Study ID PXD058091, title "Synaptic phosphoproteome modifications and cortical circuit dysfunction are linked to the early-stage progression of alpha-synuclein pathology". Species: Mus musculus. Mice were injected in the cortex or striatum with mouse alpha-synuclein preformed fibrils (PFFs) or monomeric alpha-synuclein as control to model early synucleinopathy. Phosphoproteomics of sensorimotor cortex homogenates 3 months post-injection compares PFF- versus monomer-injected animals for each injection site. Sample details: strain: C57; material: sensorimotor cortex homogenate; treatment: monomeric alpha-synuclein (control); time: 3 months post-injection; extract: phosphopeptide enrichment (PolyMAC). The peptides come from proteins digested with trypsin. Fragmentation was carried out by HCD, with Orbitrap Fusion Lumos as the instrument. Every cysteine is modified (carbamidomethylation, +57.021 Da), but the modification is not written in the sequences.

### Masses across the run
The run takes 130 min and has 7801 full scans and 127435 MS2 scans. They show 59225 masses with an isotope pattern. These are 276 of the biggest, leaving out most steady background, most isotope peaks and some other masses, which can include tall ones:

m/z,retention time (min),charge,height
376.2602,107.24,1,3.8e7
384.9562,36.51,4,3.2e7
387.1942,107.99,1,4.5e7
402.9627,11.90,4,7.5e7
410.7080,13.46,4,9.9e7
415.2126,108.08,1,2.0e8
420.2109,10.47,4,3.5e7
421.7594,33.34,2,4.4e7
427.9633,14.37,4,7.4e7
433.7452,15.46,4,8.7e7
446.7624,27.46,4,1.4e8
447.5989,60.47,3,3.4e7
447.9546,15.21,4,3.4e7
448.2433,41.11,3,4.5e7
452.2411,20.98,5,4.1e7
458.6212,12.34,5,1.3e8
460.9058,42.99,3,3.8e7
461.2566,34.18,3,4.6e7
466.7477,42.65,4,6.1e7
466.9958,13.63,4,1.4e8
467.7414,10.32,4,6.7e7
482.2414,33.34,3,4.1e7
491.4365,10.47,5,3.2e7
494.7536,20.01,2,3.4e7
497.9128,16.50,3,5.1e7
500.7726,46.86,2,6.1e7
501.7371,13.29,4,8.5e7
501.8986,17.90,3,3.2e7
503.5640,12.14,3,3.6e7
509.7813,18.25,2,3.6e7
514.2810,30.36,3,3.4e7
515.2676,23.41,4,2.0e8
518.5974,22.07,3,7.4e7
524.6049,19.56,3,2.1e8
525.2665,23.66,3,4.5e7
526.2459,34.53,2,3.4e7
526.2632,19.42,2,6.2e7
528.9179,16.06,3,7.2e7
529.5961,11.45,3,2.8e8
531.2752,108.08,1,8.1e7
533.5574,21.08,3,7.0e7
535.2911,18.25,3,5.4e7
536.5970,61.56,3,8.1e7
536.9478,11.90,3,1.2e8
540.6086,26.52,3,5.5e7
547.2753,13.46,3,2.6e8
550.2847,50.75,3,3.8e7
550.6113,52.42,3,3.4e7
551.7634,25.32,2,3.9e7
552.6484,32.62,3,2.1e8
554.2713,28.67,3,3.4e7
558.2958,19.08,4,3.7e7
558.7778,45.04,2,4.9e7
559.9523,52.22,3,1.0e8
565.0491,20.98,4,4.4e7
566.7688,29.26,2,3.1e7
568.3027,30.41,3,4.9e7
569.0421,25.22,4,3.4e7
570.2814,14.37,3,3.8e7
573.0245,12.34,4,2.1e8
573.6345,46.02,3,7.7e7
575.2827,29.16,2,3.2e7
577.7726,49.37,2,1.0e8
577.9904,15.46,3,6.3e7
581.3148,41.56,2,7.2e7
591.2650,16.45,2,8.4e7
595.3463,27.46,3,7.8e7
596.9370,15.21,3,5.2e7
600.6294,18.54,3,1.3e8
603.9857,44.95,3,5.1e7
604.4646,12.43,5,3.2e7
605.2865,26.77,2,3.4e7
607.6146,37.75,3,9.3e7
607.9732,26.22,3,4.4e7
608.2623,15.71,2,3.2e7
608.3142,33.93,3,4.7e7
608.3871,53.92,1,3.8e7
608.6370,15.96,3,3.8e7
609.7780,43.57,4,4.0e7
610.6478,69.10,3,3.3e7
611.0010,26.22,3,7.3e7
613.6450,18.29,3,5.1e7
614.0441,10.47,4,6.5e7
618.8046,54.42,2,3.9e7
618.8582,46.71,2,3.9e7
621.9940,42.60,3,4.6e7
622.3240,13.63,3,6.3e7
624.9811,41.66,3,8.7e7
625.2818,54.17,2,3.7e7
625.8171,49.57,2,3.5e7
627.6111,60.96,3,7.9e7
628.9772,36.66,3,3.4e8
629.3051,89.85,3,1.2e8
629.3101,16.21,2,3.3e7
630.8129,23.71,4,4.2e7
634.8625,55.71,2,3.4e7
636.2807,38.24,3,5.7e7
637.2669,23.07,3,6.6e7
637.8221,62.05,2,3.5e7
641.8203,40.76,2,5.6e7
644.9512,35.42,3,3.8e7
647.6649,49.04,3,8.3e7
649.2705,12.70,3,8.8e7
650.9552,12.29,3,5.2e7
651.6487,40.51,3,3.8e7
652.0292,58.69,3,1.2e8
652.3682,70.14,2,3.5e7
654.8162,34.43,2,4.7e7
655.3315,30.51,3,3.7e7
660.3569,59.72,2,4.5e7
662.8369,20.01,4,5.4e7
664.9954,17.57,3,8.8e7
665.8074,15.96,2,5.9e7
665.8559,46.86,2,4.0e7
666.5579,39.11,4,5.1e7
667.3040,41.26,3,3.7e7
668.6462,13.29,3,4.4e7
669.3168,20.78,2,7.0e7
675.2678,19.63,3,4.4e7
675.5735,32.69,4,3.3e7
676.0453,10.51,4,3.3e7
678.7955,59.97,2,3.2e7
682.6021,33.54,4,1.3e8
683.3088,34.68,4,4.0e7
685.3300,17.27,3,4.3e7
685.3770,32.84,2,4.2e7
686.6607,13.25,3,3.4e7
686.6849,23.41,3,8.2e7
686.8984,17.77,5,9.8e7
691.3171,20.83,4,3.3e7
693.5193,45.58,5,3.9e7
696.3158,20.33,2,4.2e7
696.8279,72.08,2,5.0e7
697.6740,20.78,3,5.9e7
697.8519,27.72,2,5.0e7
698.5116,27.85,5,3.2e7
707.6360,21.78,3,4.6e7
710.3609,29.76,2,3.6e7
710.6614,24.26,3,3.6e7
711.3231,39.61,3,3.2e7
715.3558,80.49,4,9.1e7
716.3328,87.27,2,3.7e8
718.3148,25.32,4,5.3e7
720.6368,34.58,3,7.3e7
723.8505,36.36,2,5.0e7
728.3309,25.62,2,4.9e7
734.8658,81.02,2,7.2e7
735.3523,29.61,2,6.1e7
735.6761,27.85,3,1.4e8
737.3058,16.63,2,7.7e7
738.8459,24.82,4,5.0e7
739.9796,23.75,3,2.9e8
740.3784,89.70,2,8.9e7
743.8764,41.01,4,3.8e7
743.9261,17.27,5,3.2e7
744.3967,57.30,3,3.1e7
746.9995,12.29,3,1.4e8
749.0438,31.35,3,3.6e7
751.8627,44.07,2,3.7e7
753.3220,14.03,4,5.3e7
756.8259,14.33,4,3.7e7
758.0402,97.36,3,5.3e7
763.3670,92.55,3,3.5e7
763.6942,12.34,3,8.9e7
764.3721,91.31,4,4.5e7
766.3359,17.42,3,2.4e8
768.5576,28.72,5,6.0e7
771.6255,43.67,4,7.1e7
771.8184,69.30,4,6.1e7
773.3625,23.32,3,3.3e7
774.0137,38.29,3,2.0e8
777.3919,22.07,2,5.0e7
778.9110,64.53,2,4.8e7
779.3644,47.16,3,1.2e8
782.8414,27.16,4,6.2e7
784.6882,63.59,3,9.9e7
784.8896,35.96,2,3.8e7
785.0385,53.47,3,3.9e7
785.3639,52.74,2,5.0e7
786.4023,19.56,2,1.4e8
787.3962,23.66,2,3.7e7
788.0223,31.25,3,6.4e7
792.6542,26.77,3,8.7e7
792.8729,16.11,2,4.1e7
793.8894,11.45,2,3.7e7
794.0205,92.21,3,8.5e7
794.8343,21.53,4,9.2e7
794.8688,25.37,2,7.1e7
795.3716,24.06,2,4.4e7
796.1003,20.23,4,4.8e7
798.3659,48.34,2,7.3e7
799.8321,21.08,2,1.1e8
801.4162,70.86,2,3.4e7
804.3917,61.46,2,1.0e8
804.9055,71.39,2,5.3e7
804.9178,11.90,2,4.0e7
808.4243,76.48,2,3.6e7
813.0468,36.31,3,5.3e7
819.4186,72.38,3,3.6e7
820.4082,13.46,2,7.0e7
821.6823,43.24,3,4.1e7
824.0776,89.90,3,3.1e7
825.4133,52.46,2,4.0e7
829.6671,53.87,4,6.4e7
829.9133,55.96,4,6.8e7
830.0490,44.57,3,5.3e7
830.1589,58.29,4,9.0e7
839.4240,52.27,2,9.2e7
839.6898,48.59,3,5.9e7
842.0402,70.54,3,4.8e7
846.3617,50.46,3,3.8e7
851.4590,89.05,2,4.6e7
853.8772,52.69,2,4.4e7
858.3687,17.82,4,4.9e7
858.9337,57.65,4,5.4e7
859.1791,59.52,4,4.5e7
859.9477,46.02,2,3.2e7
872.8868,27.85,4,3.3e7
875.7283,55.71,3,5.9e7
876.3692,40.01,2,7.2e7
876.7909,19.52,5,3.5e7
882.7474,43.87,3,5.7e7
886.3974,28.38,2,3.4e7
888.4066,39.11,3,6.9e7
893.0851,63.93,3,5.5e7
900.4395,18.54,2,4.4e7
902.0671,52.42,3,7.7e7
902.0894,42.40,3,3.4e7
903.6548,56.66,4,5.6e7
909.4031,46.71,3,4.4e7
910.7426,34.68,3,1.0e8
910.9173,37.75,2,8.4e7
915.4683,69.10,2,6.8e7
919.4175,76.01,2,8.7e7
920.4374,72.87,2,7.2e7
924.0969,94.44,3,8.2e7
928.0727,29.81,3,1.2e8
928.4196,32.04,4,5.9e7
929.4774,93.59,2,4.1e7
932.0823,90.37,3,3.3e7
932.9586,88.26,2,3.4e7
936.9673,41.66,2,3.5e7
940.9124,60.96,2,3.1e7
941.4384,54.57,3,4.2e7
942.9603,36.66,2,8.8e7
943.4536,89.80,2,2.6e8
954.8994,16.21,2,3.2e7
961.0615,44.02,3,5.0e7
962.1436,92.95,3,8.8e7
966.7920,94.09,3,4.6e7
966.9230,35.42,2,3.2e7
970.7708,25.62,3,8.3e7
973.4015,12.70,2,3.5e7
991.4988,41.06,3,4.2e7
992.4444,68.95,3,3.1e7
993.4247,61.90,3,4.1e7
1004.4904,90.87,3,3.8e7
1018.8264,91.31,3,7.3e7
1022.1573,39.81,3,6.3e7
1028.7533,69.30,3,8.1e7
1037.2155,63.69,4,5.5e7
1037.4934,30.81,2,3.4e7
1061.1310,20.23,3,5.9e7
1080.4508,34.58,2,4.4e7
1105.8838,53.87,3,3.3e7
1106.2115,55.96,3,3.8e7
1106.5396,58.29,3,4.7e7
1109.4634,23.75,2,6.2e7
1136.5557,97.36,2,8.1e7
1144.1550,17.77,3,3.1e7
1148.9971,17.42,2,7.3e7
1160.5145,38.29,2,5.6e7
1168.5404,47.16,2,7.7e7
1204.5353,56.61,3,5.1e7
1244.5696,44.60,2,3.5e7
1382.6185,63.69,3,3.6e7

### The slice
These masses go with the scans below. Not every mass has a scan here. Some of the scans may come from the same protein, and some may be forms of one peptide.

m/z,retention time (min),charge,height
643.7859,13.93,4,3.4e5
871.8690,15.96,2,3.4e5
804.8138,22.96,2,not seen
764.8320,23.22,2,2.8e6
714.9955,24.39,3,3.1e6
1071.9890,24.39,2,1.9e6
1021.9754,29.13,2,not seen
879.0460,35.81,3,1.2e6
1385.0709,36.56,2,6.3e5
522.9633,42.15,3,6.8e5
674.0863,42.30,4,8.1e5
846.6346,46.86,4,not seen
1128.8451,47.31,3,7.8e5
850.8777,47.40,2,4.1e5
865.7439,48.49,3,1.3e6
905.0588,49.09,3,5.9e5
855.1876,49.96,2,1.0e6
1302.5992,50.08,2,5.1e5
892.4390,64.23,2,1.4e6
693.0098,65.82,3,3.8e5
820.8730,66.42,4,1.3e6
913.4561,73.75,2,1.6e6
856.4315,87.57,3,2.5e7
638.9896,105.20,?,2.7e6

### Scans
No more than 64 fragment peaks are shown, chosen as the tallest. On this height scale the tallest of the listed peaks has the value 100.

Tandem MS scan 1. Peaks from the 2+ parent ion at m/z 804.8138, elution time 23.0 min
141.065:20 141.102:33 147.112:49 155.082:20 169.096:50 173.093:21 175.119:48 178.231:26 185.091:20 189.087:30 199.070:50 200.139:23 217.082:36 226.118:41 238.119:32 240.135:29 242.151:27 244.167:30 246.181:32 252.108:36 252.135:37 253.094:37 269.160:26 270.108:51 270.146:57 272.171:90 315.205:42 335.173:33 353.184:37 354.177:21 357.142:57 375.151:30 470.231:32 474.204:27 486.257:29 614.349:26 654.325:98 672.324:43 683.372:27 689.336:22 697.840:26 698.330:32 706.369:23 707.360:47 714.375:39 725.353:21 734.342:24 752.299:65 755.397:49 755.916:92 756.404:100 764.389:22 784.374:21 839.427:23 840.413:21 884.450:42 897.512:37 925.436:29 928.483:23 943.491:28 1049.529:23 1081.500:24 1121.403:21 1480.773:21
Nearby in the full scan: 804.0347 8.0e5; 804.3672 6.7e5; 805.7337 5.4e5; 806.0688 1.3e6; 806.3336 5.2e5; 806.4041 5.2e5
Assigned peaks: y1 175.119; a2 189.087; b2-H2O 199.070; b2 217.082; b3-H2O 270.108; y2 272.171; b4-H2O 357.142; b4 375.151; y6-H3PO4 654.325; y6 752.299
Leading candidate: DTASLS(ph)TTPSES(ph)PR
Estimated probability: 65%
Next best: DTASLSTT(ph)PSES(ph)PR (prob. 15%); DTASLST(ph)TPSES(ph)PR (prob. 5%)
Source protein: Gephyrin (Gphn, Q8BUV3)

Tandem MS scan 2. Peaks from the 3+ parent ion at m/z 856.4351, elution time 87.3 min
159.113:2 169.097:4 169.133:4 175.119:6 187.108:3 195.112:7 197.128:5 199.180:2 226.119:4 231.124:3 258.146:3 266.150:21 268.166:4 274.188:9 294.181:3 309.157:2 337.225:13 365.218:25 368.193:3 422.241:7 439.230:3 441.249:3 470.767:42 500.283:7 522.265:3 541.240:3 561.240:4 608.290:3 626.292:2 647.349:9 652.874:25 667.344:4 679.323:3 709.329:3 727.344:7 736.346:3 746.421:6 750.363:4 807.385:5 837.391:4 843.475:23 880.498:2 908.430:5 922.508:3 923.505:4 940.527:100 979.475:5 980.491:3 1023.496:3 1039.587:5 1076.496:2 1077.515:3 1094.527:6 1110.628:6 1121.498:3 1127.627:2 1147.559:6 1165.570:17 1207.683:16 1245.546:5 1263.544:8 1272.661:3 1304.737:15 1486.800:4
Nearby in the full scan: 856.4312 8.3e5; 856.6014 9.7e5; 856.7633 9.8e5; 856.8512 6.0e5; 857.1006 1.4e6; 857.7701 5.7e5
Assigned peaks: a2 159.113; b2-H2O 169.097; int. VP-CO 169.133; y1 175.119; b2 187.108; int. PP 195.112; int. VP 197.128; int. PQ 226.119; b3 258.146; int. APP 266.150; int. PAV 268.166; y2 274.188; int. VPP 294.181; int. PPAV 365.218; int. PQAA 368.193; y7²⁺ 422.241; int. PQAAA 439.230; int. PPVF 441.249; y8²⁺ 470.767; y4 500.283; b7-H2O 626.292; y5 647.349; y12²⁺ 652.874; int. PPVFPE 667.344; b8-H3PO4 727.344; y6 746.421; y7 843.475; y8-H2O 922.508; y8-NH3 923.505; y8 940.527; b11-H3PO4 1023.496; y9 1039.587; b12-H3PO4 1094.527; y10 1110.628; b13-H3PO4 1165.570; y11 1207.683; b13-H2O 1245.546; b13 1263.544; y12 1304.737
Leading candidate: SVATGPMT(ph)PQAAAPPAVPPVFPEVR
Estimated probability: 60%
Next best: SVAT(ph)GPMTPQAAAPPAVPPVFPEVR (prob. 35%)
Source protein: G protein-regulated inducer of neurite outgrowth 1 (Gprin1, Q3UNH4)

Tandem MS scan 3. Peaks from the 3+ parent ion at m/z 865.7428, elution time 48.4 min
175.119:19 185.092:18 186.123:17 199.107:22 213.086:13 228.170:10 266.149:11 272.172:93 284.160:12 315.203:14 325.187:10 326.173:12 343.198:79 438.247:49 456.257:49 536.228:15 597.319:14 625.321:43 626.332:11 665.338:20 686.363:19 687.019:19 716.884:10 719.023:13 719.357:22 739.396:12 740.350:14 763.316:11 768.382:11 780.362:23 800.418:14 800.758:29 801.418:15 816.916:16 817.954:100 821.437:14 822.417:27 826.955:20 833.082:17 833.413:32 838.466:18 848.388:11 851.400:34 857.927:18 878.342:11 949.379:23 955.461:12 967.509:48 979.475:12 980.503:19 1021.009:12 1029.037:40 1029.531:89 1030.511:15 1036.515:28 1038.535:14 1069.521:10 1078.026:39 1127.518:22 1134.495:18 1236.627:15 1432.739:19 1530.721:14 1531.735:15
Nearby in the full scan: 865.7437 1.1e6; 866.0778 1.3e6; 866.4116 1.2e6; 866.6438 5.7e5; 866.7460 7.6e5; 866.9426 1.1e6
Assigned peaks: y1 175.119; b2 228.170; int. PVS-H2O 266.149; y2 272.172; int. PVS 284.160; a3 315.203; b3-H2O 325.187; b3-NH3 326.173; b3 343.198; y4-H3PO4 438.247; y4 536.228; int. PPTTVE 625.321; b7 739.396; y7-H3PO4 763.316; b8-NH3 821.437; precursor-H3PO4³⁺ 833.082; precursor-H3PO4³⁺ iso1 833.413; b8 838.466; y8-H3PO4 878.342; y9-H3PO4 949.379; b9 967.509; b20²⁺ 1030.511; y21-H3PO4²⁺ 1078.026; y11-H3PO4 1134.495; y15-H3PO4 1530.721; y15-H3PO4 iso1 1531.735
Leading candidate: KVDPPTTVEPVSLGKADSAS(ph)PS(ph)PR
Estimated probability: 60%
Next best: KVDPPTTVEPVSLGKADS(ph)AS(ph)PSPR (prob. 20%); KVDPPTTVEPVSLGKADS(ph)ASPS(ph)PR (prob. 15%)
Source protein: G protein-regulated inducer of neurite outgrowth 1 (Gprin1, Q3UNH4)

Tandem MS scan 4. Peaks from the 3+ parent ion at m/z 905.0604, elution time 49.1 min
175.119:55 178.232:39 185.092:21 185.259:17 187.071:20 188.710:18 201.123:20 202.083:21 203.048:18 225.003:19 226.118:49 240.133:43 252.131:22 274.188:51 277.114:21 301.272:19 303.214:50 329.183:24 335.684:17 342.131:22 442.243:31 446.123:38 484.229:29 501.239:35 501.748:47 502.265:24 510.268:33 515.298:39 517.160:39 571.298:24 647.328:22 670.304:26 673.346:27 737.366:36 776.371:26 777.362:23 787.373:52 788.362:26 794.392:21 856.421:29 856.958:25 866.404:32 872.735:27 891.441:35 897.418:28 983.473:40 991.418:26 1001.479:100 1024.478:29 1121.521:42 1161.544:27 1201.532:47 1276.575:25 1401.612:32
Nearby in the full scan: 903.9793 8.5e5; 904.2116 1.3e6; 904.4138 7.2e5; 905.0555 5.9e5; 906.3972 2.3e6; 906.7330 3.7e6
Assigned peaks: y1 175.119; y8²⁺ 501.239; y4 510.268; b4 571.298; y5 647.328; y6 776.371; b6 787.373; y8-H2O 983.473; y8 1001.479
Leading candidate: DRWITDNQDS(ph)ADVDPQEHSFTR isolated at M+1
Estimated probability: 85%
Source protein: HECT-type E3 ubiquitin transferase (Herc1, E9PZP8)

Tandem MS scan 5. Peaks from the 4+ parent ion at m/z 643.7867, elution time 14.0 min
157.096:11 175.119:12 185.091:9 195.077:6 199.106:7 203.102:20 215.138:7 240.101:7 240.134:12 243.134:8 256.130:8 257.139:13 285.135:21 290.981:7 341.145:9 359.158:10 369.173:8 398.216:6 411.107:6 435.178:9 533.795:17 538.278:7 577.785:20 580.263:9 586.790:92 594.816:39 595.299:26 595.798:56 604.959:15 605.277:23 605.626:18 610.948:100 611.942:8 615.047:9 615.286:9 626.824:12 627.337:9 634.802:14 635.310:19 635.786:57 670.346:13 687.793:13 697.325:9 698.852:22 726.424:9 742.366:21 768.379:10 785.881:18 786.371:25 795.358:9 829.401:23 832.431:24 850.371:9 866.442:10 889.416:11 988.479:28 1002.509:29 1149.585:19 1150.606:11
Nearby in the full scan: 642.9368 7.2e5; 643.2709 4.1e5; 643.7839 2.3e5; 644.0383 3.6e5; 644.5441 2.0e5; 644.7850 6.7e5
Assigned peaks: y1 175.119; b2-NH3 240.101; y9²⁺ 533.795; y11²⁺ 626.824; y12²⁺ 670.346; y13²⁺ 698.852; y14²⁺ 742.366; y15²⁺ 785.881; y16²⁺ 829.401
Leading candidate: QQQHS(ph)PESSSGSADVHSVSERPR
Estimated probability: 90%
Source protein: HECT-type E3 ubiquitin transferase (Herc1, E9PZP8)

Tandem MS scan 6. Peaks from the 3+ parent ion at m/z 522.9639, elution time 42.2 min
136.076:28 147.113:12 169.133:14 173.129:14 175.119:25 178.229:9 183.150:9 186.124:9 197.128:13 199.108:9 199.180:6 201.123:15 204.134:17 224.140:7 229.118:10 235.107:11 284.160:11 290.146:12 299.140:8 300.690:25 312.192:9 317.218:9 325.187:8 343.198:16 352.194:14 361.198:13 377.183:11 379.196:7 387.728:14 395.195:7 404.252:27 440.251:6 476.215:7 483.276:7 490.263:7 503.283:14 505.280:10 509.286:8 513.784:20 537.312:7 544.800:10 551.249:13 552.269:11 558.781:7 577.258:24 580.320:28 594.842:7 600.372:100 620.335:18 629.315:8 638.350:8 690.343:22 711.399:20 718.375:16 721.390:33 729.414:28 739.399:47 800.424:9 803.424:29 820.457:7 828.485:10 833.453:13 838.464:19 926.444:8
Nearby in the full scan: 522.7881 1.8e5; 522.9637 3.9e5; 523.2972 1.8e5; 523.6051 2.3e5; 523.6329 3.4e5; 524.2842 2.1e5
Assigned peaks: y1 147.113; int. PV-CO 169.133; int. TV-CO 173.129; y2-H2O 186.124; int. PV 197.128; int. PT 199.108; int. TV 201.123; y2 204.134; int. VE 229.118; int. PVS 284.160; y6²⁺ 300.690; y3 317.218; b3-H2O 325.187; b3 343.198; b7-H2O²⁺ 361.198; y4 404.252; b4 440.251; y6 600.372; b6-H2O 620.335; b6 638.350; y7-H2O 711.399; b7-H2O 721.390; y7 729.414; b7 739.399; b8-H2O 820.457; y8 828.485; b8 838.464
Leading candidate: KVDPPTTVEPVSLGK
Estimated probability: 99%
Source protein: G protein-regulated inducer of neurite outgrowth 1 (Gprin1, Q3UNH4)

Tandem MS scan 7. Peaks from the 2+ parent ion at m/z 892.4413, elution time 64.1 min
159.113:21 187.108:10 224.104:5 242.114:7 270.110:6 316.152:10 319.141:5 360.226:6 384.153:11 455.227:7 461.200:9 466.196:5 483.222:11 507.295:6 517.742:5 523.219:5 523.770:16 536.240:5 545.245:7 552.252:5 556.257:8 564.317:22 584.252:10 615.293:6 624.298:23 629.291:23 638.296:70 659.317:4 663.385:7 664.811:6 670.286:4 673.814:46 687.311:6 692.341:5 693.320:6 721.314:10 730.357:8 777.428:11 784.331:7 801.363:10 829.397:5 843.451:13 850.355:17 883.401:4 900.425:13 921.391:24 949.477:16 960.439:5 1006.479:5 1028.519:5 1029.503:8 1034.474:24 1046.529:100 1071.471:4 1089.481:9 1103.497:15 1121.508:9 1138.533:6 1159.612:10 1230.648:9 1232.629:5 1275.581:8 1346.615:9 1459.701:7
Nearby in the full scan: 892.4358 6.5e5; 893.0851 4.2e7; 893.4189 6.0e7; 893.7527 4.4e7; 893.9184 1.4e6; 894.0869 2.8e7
Assigned peaks: b5 552.252; b12-NH3²⁺ 638.296; precursor-H3PO4²⁺ 843.451; y11 1232.629; b12-NH3 1275.581
Leading candidate: TALVS(ph)PGKVDLMTSER
Estimated probability: 35%
Next best: T(ph)ALVSPGKVDLMTSER (prob. 25%)
Source protein: G protein-regulated inducer of neurite outgrowth 1 (Gprin1, Q3UNH4), if the peptide is right

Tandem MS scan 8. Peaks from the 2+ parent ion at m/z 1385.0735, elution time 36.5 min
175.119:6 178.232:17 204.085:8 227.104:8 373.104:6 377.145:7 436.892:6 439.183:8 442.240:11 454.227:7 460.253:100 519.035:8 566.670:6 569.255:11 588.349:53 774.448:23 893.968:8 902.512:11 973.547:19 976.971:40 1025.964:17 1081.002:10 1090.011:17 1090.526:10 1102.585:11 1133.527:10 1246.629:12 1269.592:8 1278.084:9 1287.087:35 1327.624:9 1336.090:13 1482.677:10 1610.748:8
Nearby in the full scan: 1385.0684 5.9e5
Assigned peaks: y1 175.119; int. PE 227.104; b4-H2O 377.145; int. PEPD 439.183; y4-H2O 442.240; y4 460.253; int. PDIQD 569.255; y5 588.349; y7 774.448; y8 902.512; y9 973.547; y19-H3PO4²⁺ 1025.964; y10 1102.585; y12 1246.629; precursor-H3PO4²⁺ 1336.090; y14-H3PO4 1482.677
Leading candidate: GYSSPEPDIQDS(ph)S(ph)GSEAQSVKPSTR
Estimated probability: 55%
Next best: GYSSPEPDIQDS(ph)SGS(ph)EAQSVKPSTR (prob. 10%); GYSSPEPDIQDSS(ph)GS(ph)EAQSVKPSTR (prob. 5%); GYSS(ph)PEPDIQDSS(ph)GSEAQSVKPSTR (prob. 5%)
Source protein: Oxysterol-binding protein-related protein 8 (Osbpl8, B9EJ86), if the peptide is right

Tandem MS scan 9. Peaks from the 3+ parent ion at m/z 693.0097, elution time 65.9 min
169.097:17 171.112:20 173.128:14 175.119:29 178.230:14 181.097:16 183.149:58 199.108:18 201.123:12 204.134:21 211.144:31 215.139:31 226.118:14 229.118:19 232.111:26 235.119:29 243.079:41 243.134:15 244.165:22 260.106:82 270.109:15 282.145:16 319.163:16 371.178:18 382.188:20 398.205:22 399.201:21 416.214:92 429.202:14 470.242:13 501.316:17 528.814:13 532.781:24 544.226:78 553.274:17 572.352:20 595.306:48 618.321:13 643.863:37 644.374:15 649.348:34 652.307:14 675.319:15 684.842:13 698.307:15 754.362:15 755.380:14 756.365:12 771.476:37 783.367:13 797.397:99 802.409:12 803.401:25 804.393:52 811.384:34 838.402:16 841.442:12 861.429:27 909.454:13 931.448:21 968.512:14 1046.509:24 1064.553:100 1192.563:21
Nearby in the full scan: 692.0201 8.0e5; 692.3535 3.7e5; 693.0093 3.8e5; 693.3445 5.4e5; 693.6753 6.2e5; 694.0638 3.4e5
Assigned peaks: y2 204.134; a2 232.111; b2 260.106; int. DPG 270.109; y3 319.163; int. CPL 371.178; int. PFH 382.188; y4-H2O 398.205; y7²⁺ 399.201; y4 416.214; int. PTTE 429.202; b4 470.242; y10²⁺ 532.781; int. PTTED 544.226; y5 553.274; int. PGLPFH 649.348; y7 797.397; y15²⁺ 804.393; y17²⁺ 909.454; y10 1064.553
Leading candidate: VCPLPTTEDPGLPFHPN(deam)GK
Estimated probability: 85%
Source protein: LanC-like protein 2 (Lancl2, Q9JJK2)

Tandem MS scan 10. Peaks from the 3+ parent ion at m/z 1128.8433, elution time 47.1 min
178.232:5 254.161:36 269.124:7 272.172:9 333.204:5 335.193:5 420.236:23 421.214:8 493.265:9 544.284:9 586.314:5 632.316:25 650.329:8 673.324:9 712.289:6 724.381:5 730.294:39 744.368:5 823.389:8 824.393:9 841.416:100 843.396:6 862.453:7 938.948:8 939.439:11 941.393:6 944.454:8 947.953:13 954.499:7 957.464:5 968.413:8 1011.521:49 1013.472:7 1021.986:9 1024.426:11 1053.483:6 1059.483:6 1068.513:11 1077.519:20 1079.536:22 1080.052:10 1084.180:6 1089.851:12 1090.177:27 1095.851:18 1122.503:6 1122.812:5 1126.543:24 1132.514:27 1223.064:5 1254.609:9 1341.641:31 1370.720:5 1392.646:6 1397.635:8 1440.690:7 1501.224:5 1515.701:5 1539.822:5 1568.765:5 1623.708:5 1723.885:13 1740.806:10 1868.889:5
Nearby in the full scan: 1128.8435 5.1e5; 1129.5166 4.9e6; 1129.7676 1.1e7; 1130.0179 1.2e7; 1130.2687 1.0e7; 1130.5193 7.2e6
Assigned peaks: b2-NH3 269.124; y3 335.193; y5 493.265; y8 823.389; y8 iso1 824.393; b17²⁺ 939.439; b18-H3PO4²⁺ 947.953; b10-H3PO4 968.413; b19-H3PO4²⁺ 1013.472; y19²⁺ 1053.483; b20-H3PO4²⁺ 1077.519; precursor-H3PO4³⁺ 1095.851; precursor-H2O³⁺ 1122.503; precursor-NH3³⁺ 1122.812; y11 1132.514
Leading candidate: ERPGS(ph)TGEGDLVSLRENDMKPPDNTDSASTK isolated at M+1
Estimated probability: 55%
Next best: ERPGST(ph)GEGDLVSLRENDMKPPDNTDSASTK isolated at M+1 (prob. 30%)
Source protein: G protein-regulated inducer of neurite outgrowth 1 (Gprin1, Q3UNH4)

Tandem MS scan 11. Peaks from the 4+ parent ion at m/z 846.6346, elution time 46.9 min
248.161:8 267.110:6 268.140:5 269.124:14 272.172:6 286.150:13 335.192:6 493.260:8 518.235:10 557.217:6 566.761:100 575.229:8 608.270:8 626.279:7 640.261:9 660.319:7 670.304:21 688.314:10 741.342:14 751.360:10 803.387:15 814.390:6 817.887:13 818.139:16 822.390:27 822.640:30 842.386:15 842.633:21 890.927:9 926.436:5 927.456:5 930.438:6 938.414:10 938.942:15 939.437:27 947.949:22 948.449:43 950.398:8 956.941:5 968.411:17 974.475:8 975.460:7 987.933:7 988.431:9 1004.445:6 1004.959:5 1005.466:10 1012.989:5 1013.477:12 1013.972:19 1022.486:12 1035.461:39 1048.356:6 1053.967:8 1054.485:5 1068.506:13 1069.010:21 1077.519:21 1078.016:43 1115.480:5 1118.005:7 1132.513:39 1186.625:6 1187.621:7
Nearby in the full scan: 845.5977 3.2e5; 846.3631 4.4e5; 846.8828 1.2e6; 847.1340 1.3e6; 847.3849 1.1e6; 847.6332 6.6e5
Assigned peaks: y2 248.161; b2-H2O 268.140; b2-NH3 269.124; b2 286.150; y3 335.192; y5 493.260; y10²⁺ 518.235; y11²⁺ 566.761; int. PPDNTD 640.261; b15²⁺ 817.887; precursor-NH3⁴⁺ 842.386; precursor-NH3⁴⁺ iso1 842.633; y26³⁺ 926.436; y9 938.414; b17²⁺ 939.437; b18-H3PO4²⁺ 947.949; b18-H3PO4²⁺ iso1 948.449; b10-H3PO4 968.411; b18-H2O²⁺ 987.933; b18-NH3²⁺ 988.431; b19-H3PO4²⁺ 1013.477; b19-H3PO4²⁺ iso1 1013.972; y10 1035.461; b20-H3PO4²⁺ 1077.519; b20-H3PO4²⁺ iso1 1078.016; y11-NH3 1115.480; b20-NH3²⁺ 1118.005; y11 1132.513
Leading candidate: ERPGS(ph)TGEGDLVSLRENDMKPPDNTDSASTK
Estimated probability: 55%
Next best: ERPGST(ph)GEGDLVSLRENDMKPPDNTDSASTK (prob. 25%); ERPGSTGEGDLVS(ph)LRENDMKPPDNTDSASTK (prob. 5%)
Source protein: G protein-regulated inducer of neurite outgrowth 1 (Gprin1, Q3UNH4)

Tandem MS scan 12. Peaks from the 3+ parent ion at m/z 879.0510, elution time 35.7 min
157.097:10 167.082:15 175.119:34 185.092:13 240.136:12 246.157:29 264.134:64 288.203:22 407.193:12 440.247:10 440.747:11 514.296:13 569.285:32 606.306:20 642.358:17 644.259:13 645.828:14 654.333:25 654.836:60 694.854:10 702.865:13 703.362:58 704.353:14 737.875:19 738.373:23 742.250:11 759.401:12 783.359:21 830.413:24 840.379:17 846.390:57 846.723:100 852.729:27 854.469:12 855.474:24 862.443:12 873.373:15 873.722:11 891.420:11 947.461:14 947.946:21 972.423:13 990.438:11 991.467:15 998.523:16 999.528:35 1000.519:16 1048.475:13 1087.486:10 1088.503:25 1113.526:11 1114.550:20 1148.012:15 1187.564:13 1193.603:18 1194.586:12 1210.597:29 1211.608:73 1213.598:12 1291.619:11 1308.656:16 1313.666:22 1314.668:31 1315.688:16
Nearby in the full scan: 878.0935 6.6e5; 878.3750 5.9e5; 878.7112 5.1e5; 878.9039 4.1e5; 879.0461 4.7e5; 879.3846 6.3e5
Assigned peaks: y1 175.119; y8²⁺ 440.247; y8²⁺ iso1 440.747; y10²⁺ 569.285; y6-NH3 642.358; b6-H3PO4 644.259; b6 742.250; y14²⁺ 783.359; precursor-H3PO4³⁺ 846.390; precursor-H3PO4³⁺ iso1 846.723; y8-NH3 862.443; precursor-NH3³⁺ 873.373; y17²⁺ 947.461; b9-H3PO4 972.423; y19²⁺ 1048.475; y21-NH3²⁺ 1148.012
Leading candidate: S(ph)RSESDLSQPESDEEGYALSGRR
Estimated probability: 65%
Next best: SRS(ph)ESDLSQPESDEEGYALSGRR (prob. 20%)
Source protein: HECT-type E3 ubiquitin transferase (Herc1, E9PZP8)

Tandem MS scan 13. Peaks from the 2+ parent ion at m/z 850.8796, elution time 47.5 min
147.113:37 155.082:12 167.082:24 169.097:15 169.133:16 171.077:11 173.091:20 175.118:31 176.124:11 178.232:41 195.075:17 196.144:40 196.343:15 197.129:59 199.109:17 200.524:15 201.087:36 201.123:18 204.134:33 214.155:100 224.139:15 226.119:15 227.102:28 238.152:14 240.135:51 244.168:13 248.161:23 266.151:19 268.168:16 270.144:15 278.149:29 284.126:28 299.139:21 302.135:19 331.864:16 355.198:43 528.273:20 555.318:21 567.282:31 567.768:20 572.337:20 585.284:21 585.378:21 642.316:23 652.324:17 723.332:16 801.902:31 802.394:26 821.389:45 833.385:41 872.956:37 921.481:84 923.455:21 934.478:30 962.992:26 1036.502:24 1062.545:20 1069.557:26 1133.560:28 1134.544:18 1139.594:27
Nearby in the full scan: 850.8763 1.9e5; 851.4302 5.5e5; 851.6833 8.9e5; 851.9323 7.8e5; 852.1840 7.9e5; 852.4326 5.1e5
Assigned peaks: y1 147.113; a2 173.091; b2 201.087; y2 204.134; b3-H2O 284.126; b3 302.135; y11²⁺ 567.282; y10 1036.502; y11-CH4SO 1069.557; y11 1133.560
Leading candidate: AETVS(ph)PGEVDAM(ox)TLGK
Estimated probability: 85%
Source protein: G protein-regulated inducer of neurite outgrowth 1 (Gprin1, Q3UNH4)

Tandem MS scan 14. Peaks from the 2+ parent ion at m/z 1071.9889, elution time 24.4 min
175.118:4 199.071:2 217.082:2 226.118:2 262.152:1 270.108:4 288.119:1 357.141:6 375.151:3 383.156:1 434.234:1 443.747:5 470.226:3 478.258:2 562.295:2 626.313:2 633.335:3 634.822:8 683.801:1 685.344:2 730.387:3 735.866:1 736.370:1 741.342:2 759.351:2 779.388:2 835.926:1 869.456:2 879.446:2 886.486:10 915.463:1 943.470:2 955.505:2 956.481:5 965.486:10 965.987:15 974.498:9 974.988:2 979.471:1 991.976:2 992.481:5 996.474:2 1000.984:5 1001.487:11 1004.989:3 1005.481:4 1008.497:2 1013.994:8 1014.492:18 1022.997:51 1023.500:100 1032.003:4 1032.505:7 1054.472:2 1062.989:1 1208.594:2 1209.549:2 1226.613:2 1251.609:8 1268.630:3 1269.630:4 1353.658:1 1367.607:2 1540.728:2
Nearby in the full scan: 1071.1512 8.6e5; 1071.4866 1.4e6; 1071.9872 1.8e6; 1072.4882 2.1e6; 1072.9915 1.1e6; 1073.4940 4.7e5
Assigned peaks: y1 175.118; b2-H2O 199.071; b2 217.082; y2 262.152; b3-H2O 270.108; b3 288.119; b4-H2O 357.141; b4 375.151; y4 434.234; b5-H2O 470.226; y5 562.295; y6 633.335; y12-H3PO4²⁺ 634.822; y12²⁺ 683.801; y13-H3PO4²⁺ 685.344; y14-H3PO4²⁺ 735.866; y14-H3PO4²⁺ iso1 736.370; b8-H2O 759.351; y15-H3PO4²⁺ 779.388; y16-H3PO4²⁺ 835.926; y8-NH3 869.456; y17-H3PO4²⁺ 879.446; y8 886.486; y9-H3PO4 955.505; y19-H3PO4²⁺ 965.486; y19-H3PO4²⁺ iso1 965.987; y19-H2O²⁺ 1005.481; y19²⁺ 1014.492; precursor-H3PO4²⁺ 1022.997; precursor-H3PO4²⁺ iso1 1023.500; precursor-H2O²⁺ 1062.989; y12-H3PO4 1268.630; y12-H3PO4 iso1 1269.630
Leading candidate: DTASLSTTPSES(ph)PRAQATSR
Estimated probability: 95%
Source protein: Gephyrin (Gphn, Q8BUV3)

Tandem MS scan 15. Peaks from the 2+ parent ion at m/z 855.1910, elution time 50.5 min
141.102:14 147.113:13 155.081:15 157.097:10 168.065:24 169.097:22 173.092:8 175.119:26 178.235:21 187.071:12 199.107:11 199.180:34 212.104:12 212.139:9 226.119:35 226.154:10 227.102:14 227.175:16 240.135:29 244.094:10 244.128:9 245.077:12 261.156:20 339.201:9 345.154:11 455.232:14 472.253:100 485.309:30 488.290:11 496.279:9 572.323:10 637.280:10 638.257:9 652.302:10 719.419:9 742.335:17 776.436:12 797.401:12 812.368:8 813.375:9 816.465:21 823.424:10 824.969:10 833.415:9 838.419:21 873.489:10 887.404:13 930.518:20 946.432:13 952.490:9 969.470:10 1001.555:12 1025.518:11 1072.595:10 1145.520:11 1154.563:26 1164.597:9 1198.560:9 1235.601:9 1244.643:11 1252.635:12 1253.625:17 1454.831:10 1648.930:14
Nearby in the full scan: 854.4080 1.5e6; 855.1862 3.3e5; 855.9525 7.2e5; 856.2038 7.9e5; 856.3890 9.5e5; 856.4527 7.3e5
Assigned peaks: no ion series assigned
Leading candidate: unidentified

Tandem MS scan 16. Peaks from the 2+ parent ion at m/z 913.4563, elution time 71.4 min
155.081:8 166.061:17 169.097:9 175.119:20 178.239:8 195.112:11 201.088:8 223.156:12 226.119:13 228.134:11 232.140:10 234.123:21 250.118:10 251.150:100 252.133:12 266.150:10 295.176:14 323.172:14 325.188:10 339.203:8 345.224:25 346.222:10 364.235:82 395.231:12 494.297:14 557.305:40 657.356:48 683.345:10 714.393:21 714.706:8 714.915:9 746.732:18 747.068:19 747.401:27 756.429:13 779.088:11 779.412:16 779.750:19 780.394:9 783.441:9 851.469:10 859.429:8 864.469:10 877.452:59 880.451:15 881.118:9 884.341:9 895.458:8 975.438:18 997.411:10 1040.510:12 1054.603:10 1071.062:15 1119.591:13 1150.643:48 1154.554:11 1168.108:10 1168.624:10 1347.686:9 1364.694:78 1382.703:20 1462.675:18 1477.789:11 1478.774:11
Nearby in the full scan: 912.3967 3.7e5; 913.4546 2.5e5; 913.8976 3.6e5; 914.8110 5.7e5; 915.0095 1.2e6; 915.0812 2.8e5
Assigned peaks: int. PG 155.081; y1 175.119; int. PP 195.112; a2 223.156; int. LN 228.134; y2 232.140; b2 251.150; int. PPG 252.133; int. PLN 325.188; y3 345.224; b3-H2O 346.222; b3 364.235; y5 557.305; y7-H3PO4 683.345; y8-H3PO4 780.394; precursor-H3PO4²⁺ 864.469; y9-H3PO4 877.452; y9 975.438; y10-H3PO4 1040.510; y11-H3PO4 1154.554; y13-H3PO4 1364.694; y13 1462.675; y14-H3PO4 1477.789
Leading candidate: IHLPLNYPPGS(ph)PDLGR
Estimated probability: 99%
Source protein: Protocadherin 1 (Pcdh1, F7BJK1)

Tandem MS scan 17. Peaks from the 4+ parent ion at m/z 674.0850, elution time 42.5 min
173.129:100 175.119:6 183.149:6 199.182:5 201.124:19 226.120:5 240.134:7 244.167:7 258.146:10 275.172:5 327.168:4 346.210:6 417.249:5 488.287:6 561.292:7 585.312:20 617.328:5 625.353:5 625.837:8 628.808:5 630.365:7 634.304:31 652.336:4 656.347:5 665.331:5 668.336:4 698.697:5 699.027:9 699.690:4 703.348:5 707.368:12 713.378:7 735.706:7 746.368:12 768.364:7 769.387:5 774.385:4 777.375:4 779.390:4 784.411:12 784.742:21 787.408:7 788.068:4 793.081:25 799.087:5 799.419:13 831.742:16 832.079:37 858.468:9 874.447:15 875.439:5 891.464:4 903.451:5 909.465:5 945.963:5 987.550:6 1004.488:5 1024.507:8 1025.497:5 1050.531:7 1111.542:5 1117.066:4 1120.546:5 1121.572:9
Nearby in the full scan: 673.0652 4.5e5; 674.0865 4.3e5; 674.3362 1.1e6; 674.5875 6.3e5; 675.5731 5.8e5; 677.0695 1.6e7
Assigned peaks: a2 173.129; b2 201.124; b3-H2O 240.134; b3 258.146; y2 275.172; b4-H3PO4 327.168; y3 346.210; y4 417.249; y5 488.287; y7 630.365; y24³⁺ 831.742; y24³⁺ iso1 832.079; y9 858.468
Leading candidate: SIGS(ph)LPEREPSASTSQKDLAAAAAQK
Estimated probability: 25%
Next best: SIGSLPEREPSAS(ph)TSQKDLAAAAAQK (prob. 20%); SIGSLPEREPS(ph)ASTSQKDLAAAAAQK (prob. 15%); SIGSLPEREPSASTS(ph)QKDLAAAAAQK (prob. 15%)
Source protein: G protein-regulated inducer of neurite outgrowth 1 (Gprin1, Q3UNH4), if the peptide is right

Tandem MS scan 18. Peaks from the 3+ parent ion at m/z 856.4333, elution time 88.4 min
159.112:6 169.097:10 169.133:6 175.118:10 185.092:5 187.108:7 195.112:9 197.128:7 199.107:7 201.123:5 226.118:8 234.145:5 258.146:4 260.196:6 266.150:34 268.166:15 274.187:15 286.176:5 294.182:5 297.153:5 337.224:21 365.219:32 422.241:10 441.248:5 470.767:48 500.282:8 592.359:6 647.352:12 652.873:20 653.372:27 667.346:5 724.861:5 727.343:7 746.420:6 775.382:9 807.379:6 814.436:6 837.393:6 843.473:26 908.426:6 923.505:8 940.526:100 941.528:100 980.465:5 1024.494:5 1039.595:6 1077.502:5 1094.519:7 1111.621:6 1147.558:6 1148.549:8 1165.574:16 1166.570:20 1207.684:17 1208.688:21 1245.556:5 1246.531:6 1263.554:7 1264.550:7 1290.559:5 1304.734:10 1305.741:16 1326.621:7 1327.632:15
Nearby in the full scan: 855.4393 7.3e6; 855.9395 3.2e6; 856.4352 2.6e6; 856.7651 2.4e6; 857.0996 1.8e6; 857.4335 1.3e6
Assigned peaks: a2 159.112; b2-H2O 169.097; int. VP-CO 169.133; y1 175.118; b2 187.108; int. PP 195.112; int. VP 197.128; int. PQ 226.118; b3 258.146; int. APP 266.150; int. PAV 268.166; y2 274.187; int. VPP 294.182; int. PPAV 365.219; y7²⁺ 422.241; int. PPVF 441.248; y8²⁺ 470.767; y4 500.282; y5 647.352; y12²⁺ 652.873; y12²⁺ iso1 653.372; int. PPVFPE 667.346; b8-H3PO4 727.343; y6 746.420; y7 843.473; y8-NH3 923.505; y8 940.526; y8 iso1 941.528; y9 1039.595; b13-H3PO4 1165.574; b13-H3PO4 iso1 1166.570; y11 1207.684; y11 iso1 1208.688; b13 1263.554; b13 iso1 1264.550; y12 1304.734
Leading candidate: SVATGPMT(ph)PQAAAPPAVPPVFPEVR
Estimated probability: 80%
Next best: SVAT(ph)GPMTPQAAAPPAVPPVFPEVR (prob. 15%)
Source protein: G protein-regulated inducer of neurite outgrowth 1 (Gprin1, Q3UNH4)

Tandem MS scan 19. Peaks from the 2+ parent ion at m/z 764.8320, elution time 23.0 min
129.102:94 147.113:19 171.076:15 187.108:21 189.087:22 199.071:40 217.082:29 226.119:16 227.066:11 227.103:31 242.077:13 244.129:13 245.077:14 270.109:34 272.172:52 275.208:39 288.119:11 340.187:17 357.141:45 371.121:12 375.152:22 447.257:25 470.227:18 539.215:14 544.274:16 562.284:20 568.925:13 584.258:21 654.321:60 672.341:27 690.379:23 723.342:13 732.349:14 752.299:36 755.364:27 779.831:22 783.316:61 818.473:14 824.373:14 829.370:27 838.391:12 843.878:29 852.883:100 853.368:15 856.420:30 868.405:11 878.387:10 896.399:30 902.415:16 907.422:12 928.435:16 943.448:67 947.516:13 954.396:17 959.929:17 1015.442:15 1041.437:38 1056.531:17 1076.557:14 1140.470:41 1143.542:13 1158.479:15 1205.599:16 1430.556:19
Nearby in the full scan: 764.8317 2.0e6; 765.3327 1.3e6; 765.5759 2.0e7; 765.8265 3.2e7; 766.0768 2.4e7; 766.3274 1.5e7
Relative to scan 14, the neutral mass is about 614.31 Da lighter. The peaks in common include that scan's b2, b3 and b4. Shifted by that mass: that scan's y8 to 272.172 (y2 here).
Assigned peaks: a2 189.087; b2-H2O 199.071; b2 217.082; b3-H2O 270.109; y2 272.172; b3 288.119; b4-H2O 357.141; b4 375.152; b5-H2O 470.227; y6-H3PO4 654.321; y6 752.299; y7-H3PO4 755.364; y8 954.396; y10-H3PO4 1056.531
Leading candidate: DTASLSTTPSES(ph)PR
Estimated probability: 95%
Source protein: Gephyrin (Gphn, Q8BUV3)

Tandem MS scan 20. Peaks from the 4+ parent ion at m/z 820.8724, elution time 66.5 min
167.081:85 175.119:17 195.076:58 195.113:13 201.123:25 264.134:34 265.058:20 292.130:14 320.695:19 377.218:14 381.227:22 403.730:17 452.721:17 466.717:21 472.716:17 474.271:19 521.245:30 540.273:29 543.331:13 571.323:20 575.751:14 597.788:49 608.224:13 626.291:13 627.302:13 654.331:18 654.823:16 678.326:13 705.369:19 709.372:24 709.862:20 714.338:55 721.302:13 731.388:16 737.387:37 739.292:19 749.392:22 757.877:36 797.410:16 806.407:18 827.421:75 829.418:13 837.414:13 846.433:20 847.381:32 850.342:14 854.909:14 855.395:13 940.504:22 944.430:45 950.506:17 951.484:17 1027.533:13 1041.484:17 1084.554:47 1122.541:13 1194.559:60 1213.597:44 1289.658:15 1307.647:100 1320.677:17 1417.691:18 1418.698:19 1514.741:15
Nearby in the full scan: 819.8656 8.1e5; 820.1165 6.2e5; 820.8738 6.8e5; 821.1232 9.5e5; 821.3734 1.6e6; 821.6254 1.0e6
Assigned peaks: y3 381.227; y8²⁺ 472.716; y9²⁺ 521.245; b9²⁺ 540.273; b10²⁺ 597.788; b11²⁺ 654.331; y7-H3PO4 749.392; y14-H3PO4²⁺ 757.877; y15-H3PO4²⁺ 806.407; b7 837.414; y7 847.381; y15²⁺ 855.395; y8 944.430; b8 950.506; y9 1041.484; b10 1194.559; b11-H2O 1289.658; b11 1307.647; y13-H3PO4 1417.691; y13-H3PO4 iso1 1418.698; y14-H3PO4 1514.741
Leading candidate: VKEVHDELEDLPS(ph)PPPPLS(ph)PPPTTS(ph)PHK
Estimated probability: 70%
Next best: VKEVHDELEDLPS(ph)PPPPLS(ph)PPPTT(ph)SPHK (prob. 10%); VKEVHDELEDLPS(ph)PPPPLS(ph)PPPT(ph)TSPHK (prob. 10%)
Source protein: Gephyrin (Gphn, Q8BUV3)

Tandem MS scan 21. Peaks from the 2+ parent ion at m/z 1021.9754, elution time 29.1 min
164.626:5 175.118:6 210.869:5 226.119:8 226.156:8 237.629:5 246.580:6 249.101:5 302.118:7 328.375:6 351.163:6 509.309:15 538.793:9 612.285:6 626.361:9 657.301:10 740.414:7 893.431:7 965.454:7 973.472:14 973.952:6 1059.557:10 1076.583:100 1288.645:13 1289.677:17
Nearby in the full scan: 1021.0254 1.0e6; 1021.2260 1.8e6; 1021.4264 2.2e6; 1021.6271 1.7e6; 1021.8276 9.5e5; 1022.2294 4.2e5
Assigned peaks: y1 175.118; int. QP 226.119; int. PK 226.156; b3-H3PO4 302.118; y10²⁺ 538.793; y5 626.361; b6-H3PO4 657.301; y10-NH3 1059.557; y10 1076.583; y12 1288.645
Leading candidate: TMS(ph)VQQPDPPAANPKPER
Estimated probability: 50%
Next best: T(ph)MSVQQPDPPAANPKPER (prob. 35%)
Source protein: Membrane-associated phosphatidylinositol transfer protein 3 (Pitpnm3, Q3UHE1)

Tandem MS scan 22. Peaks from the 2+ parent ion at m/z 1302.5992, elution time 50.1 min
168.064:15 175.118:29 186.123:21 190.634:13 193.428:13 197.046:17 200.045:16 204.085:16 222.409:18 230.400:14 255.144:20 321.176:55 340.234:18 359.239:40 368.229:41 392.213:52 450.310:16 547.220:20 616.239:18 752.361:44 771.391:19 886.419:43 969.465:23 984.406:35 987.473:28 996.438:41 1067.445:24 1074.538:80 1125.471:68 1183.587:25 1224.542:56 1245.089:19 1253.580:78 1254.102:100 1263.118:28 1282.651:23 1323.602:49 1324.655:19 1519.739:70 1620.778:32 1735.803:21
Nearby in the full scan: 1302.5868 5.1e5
Assigned peaks: b2 186.123; b3-H3PO4 255.144; y3 321.176; b4-H3PO4 368.229; y4 392.213; y7 752.361; b8-H3PO4 771.391; b9-H3PO4 886.419; b9 984.406; b10-H3PO4 987.473; y9 996.438; b10-H2O 1067.445; y10 1125.471; b12-H3PO4 1183.587; y11 1224.542; b13-H3PO4 1282.651; y12 1323.602; y14 1519.739; y15 1620.778; y16 1735.803
Leading candidate: KGS(ph)ISSTQDTPVVVEEDCSLASSK
Estimated probability: 60%
Next best: KGSISS(ph)TQDTPVVVEEDCSLASSK (prob. 20%); KGSIS(ph)STQDTPVVVEEDCSLASSK (prob. 15%)
Source protein: Membrane-associated phosphatidylinositol transfer protein 3 (Pitpnm3, Q3UHE1)

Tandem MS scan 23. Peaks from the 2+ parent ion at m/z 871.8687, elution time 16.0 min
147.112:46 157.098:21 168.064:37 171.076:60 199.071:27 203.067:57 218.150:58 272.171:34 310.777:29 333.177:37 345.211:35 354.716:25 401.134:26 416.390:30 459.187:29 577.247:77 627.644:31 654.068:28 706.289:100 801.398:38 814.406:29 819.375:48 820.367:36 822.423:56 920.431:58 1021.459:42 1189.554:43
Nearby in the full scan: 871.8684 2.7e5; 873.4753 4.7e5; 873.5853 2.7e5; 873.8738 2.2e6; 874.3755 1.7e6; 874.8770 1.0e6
Assigned peaks: no ion series assigned
Leading candidate: unknown

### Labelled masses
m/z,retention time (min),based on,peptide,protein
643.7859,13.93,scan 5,QQQHS(ph)PESSSGSADVHSVSERPR,Herc1
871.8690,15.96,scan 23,unlabelled,-
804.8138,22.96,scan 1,DTASLS(ph)TTPSES(ph)PR (site uncertain),Gphn
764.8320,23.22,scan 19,DTASLSTTPSES(ph)PR,Gphn
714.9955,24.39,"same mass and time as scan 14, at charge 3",DTASLSTTPSES(ph)PRAQATSR,Gphn
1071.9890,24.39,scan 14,DTASLSTTPSES(ph)PRAQATSR,Gphn
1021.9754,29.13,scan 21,TMS(ph)VQQPDPPAANPKPER (site uncertain),Pitpnm3
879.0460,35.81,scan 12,S(ph)RSESDLSQPESDEEGYALSGRR (site uncertain),Herc1
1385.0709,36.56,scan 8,GYSSPEPDIQDS(ph)S(ph)GSEAQSVKPSTR (uncertain),"Osbpl8, if the peptide is right"
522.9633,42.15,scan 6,KVDPPTTVEPVSLGK,Gprin1
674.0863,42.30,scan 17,SIGS(ph)LPEREPSASTSQKDLAAAAAQK (only a guess),"Gprin1, if the peptide is right"
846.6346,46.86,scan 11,ERPGS(ph)TGEGDLVSLRENDMKPPDNTDSASTK (site uncertain),Gprin1
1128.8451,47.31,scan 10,ERPGS(ph)TGEGDLVSLRENDMKPPDNTDSASTK isolated at M+1 (site uncertain),Gprin1
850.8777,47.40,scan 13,AETVS(ph)PGEVDAM(ox)TLGK,Gprin1
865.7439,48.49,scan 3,KVDPPTTVEPVSLGKADSAS(ph)PS(ph)PR (site uncertain),Gprin1
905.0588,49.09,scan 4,DRWITDNQDS(ph)ADVDPQEHSFTR isolated at M+1,Herc1
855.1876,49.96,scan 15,unlabelled,-
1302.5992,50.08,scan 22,KGS(ph)ISSTQDTPVVVEEDCSLASSK (site uncertain),Pitpnm3
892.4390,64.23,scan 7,TALVS(ph)PGKVDLMTSER (only a guess),"Gprin1, if the peptide is right"
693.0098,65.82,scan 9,VCPLPTTEDPGLPFHPN(deam)GK,Lancl2
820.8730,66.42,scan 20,VKEVHDELEDLPS(ph)PPPPLS(ph)PPPTTS(ph)PHK (site uncertain),Gphn
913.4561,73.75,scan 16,IHLPLNYPPGS(ph)PDLGR,Pcdh1
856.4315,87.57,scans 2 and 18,SVATGPMT(ph)PQAAAPPAVPPVFPEVR (site uncertain),Gprin1
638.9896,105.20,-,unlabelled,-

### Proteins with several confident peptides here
- Scans 1, 14, 19 and 20: 3 peptides of Gephyrin (Gphn, Q8BUV3). These scans cover residues 176-203 and 259-278 of its 769 residues.
- Scans 2, 3, 6, 10, 11, 13 and 18: 5 peptides of G protein-regulated inducer of neurite outgrowth 1 (Gprin1, Q3UNH4). These scans cover residues 215-245, 491-506, 601-624 and 788-812 of its 932 residues. Scans 7 and 17 may belong here too.
- Scans 4, 5 and 12: 3 peptides of HECT-type E3 ubiquitin transferase (Herc1, E9PZP8). These scans cover residues 129-151, 1324-1345 and 1510-1532 of its 4859 residues.
- Scans 21 and 22: 2 peptides of Membrane-associated phosphatidylinositol transfer protein 3 (Pitpnm3, Q3UHE1). These scans cover residues 293-316 and 926-943 of its 974 residues.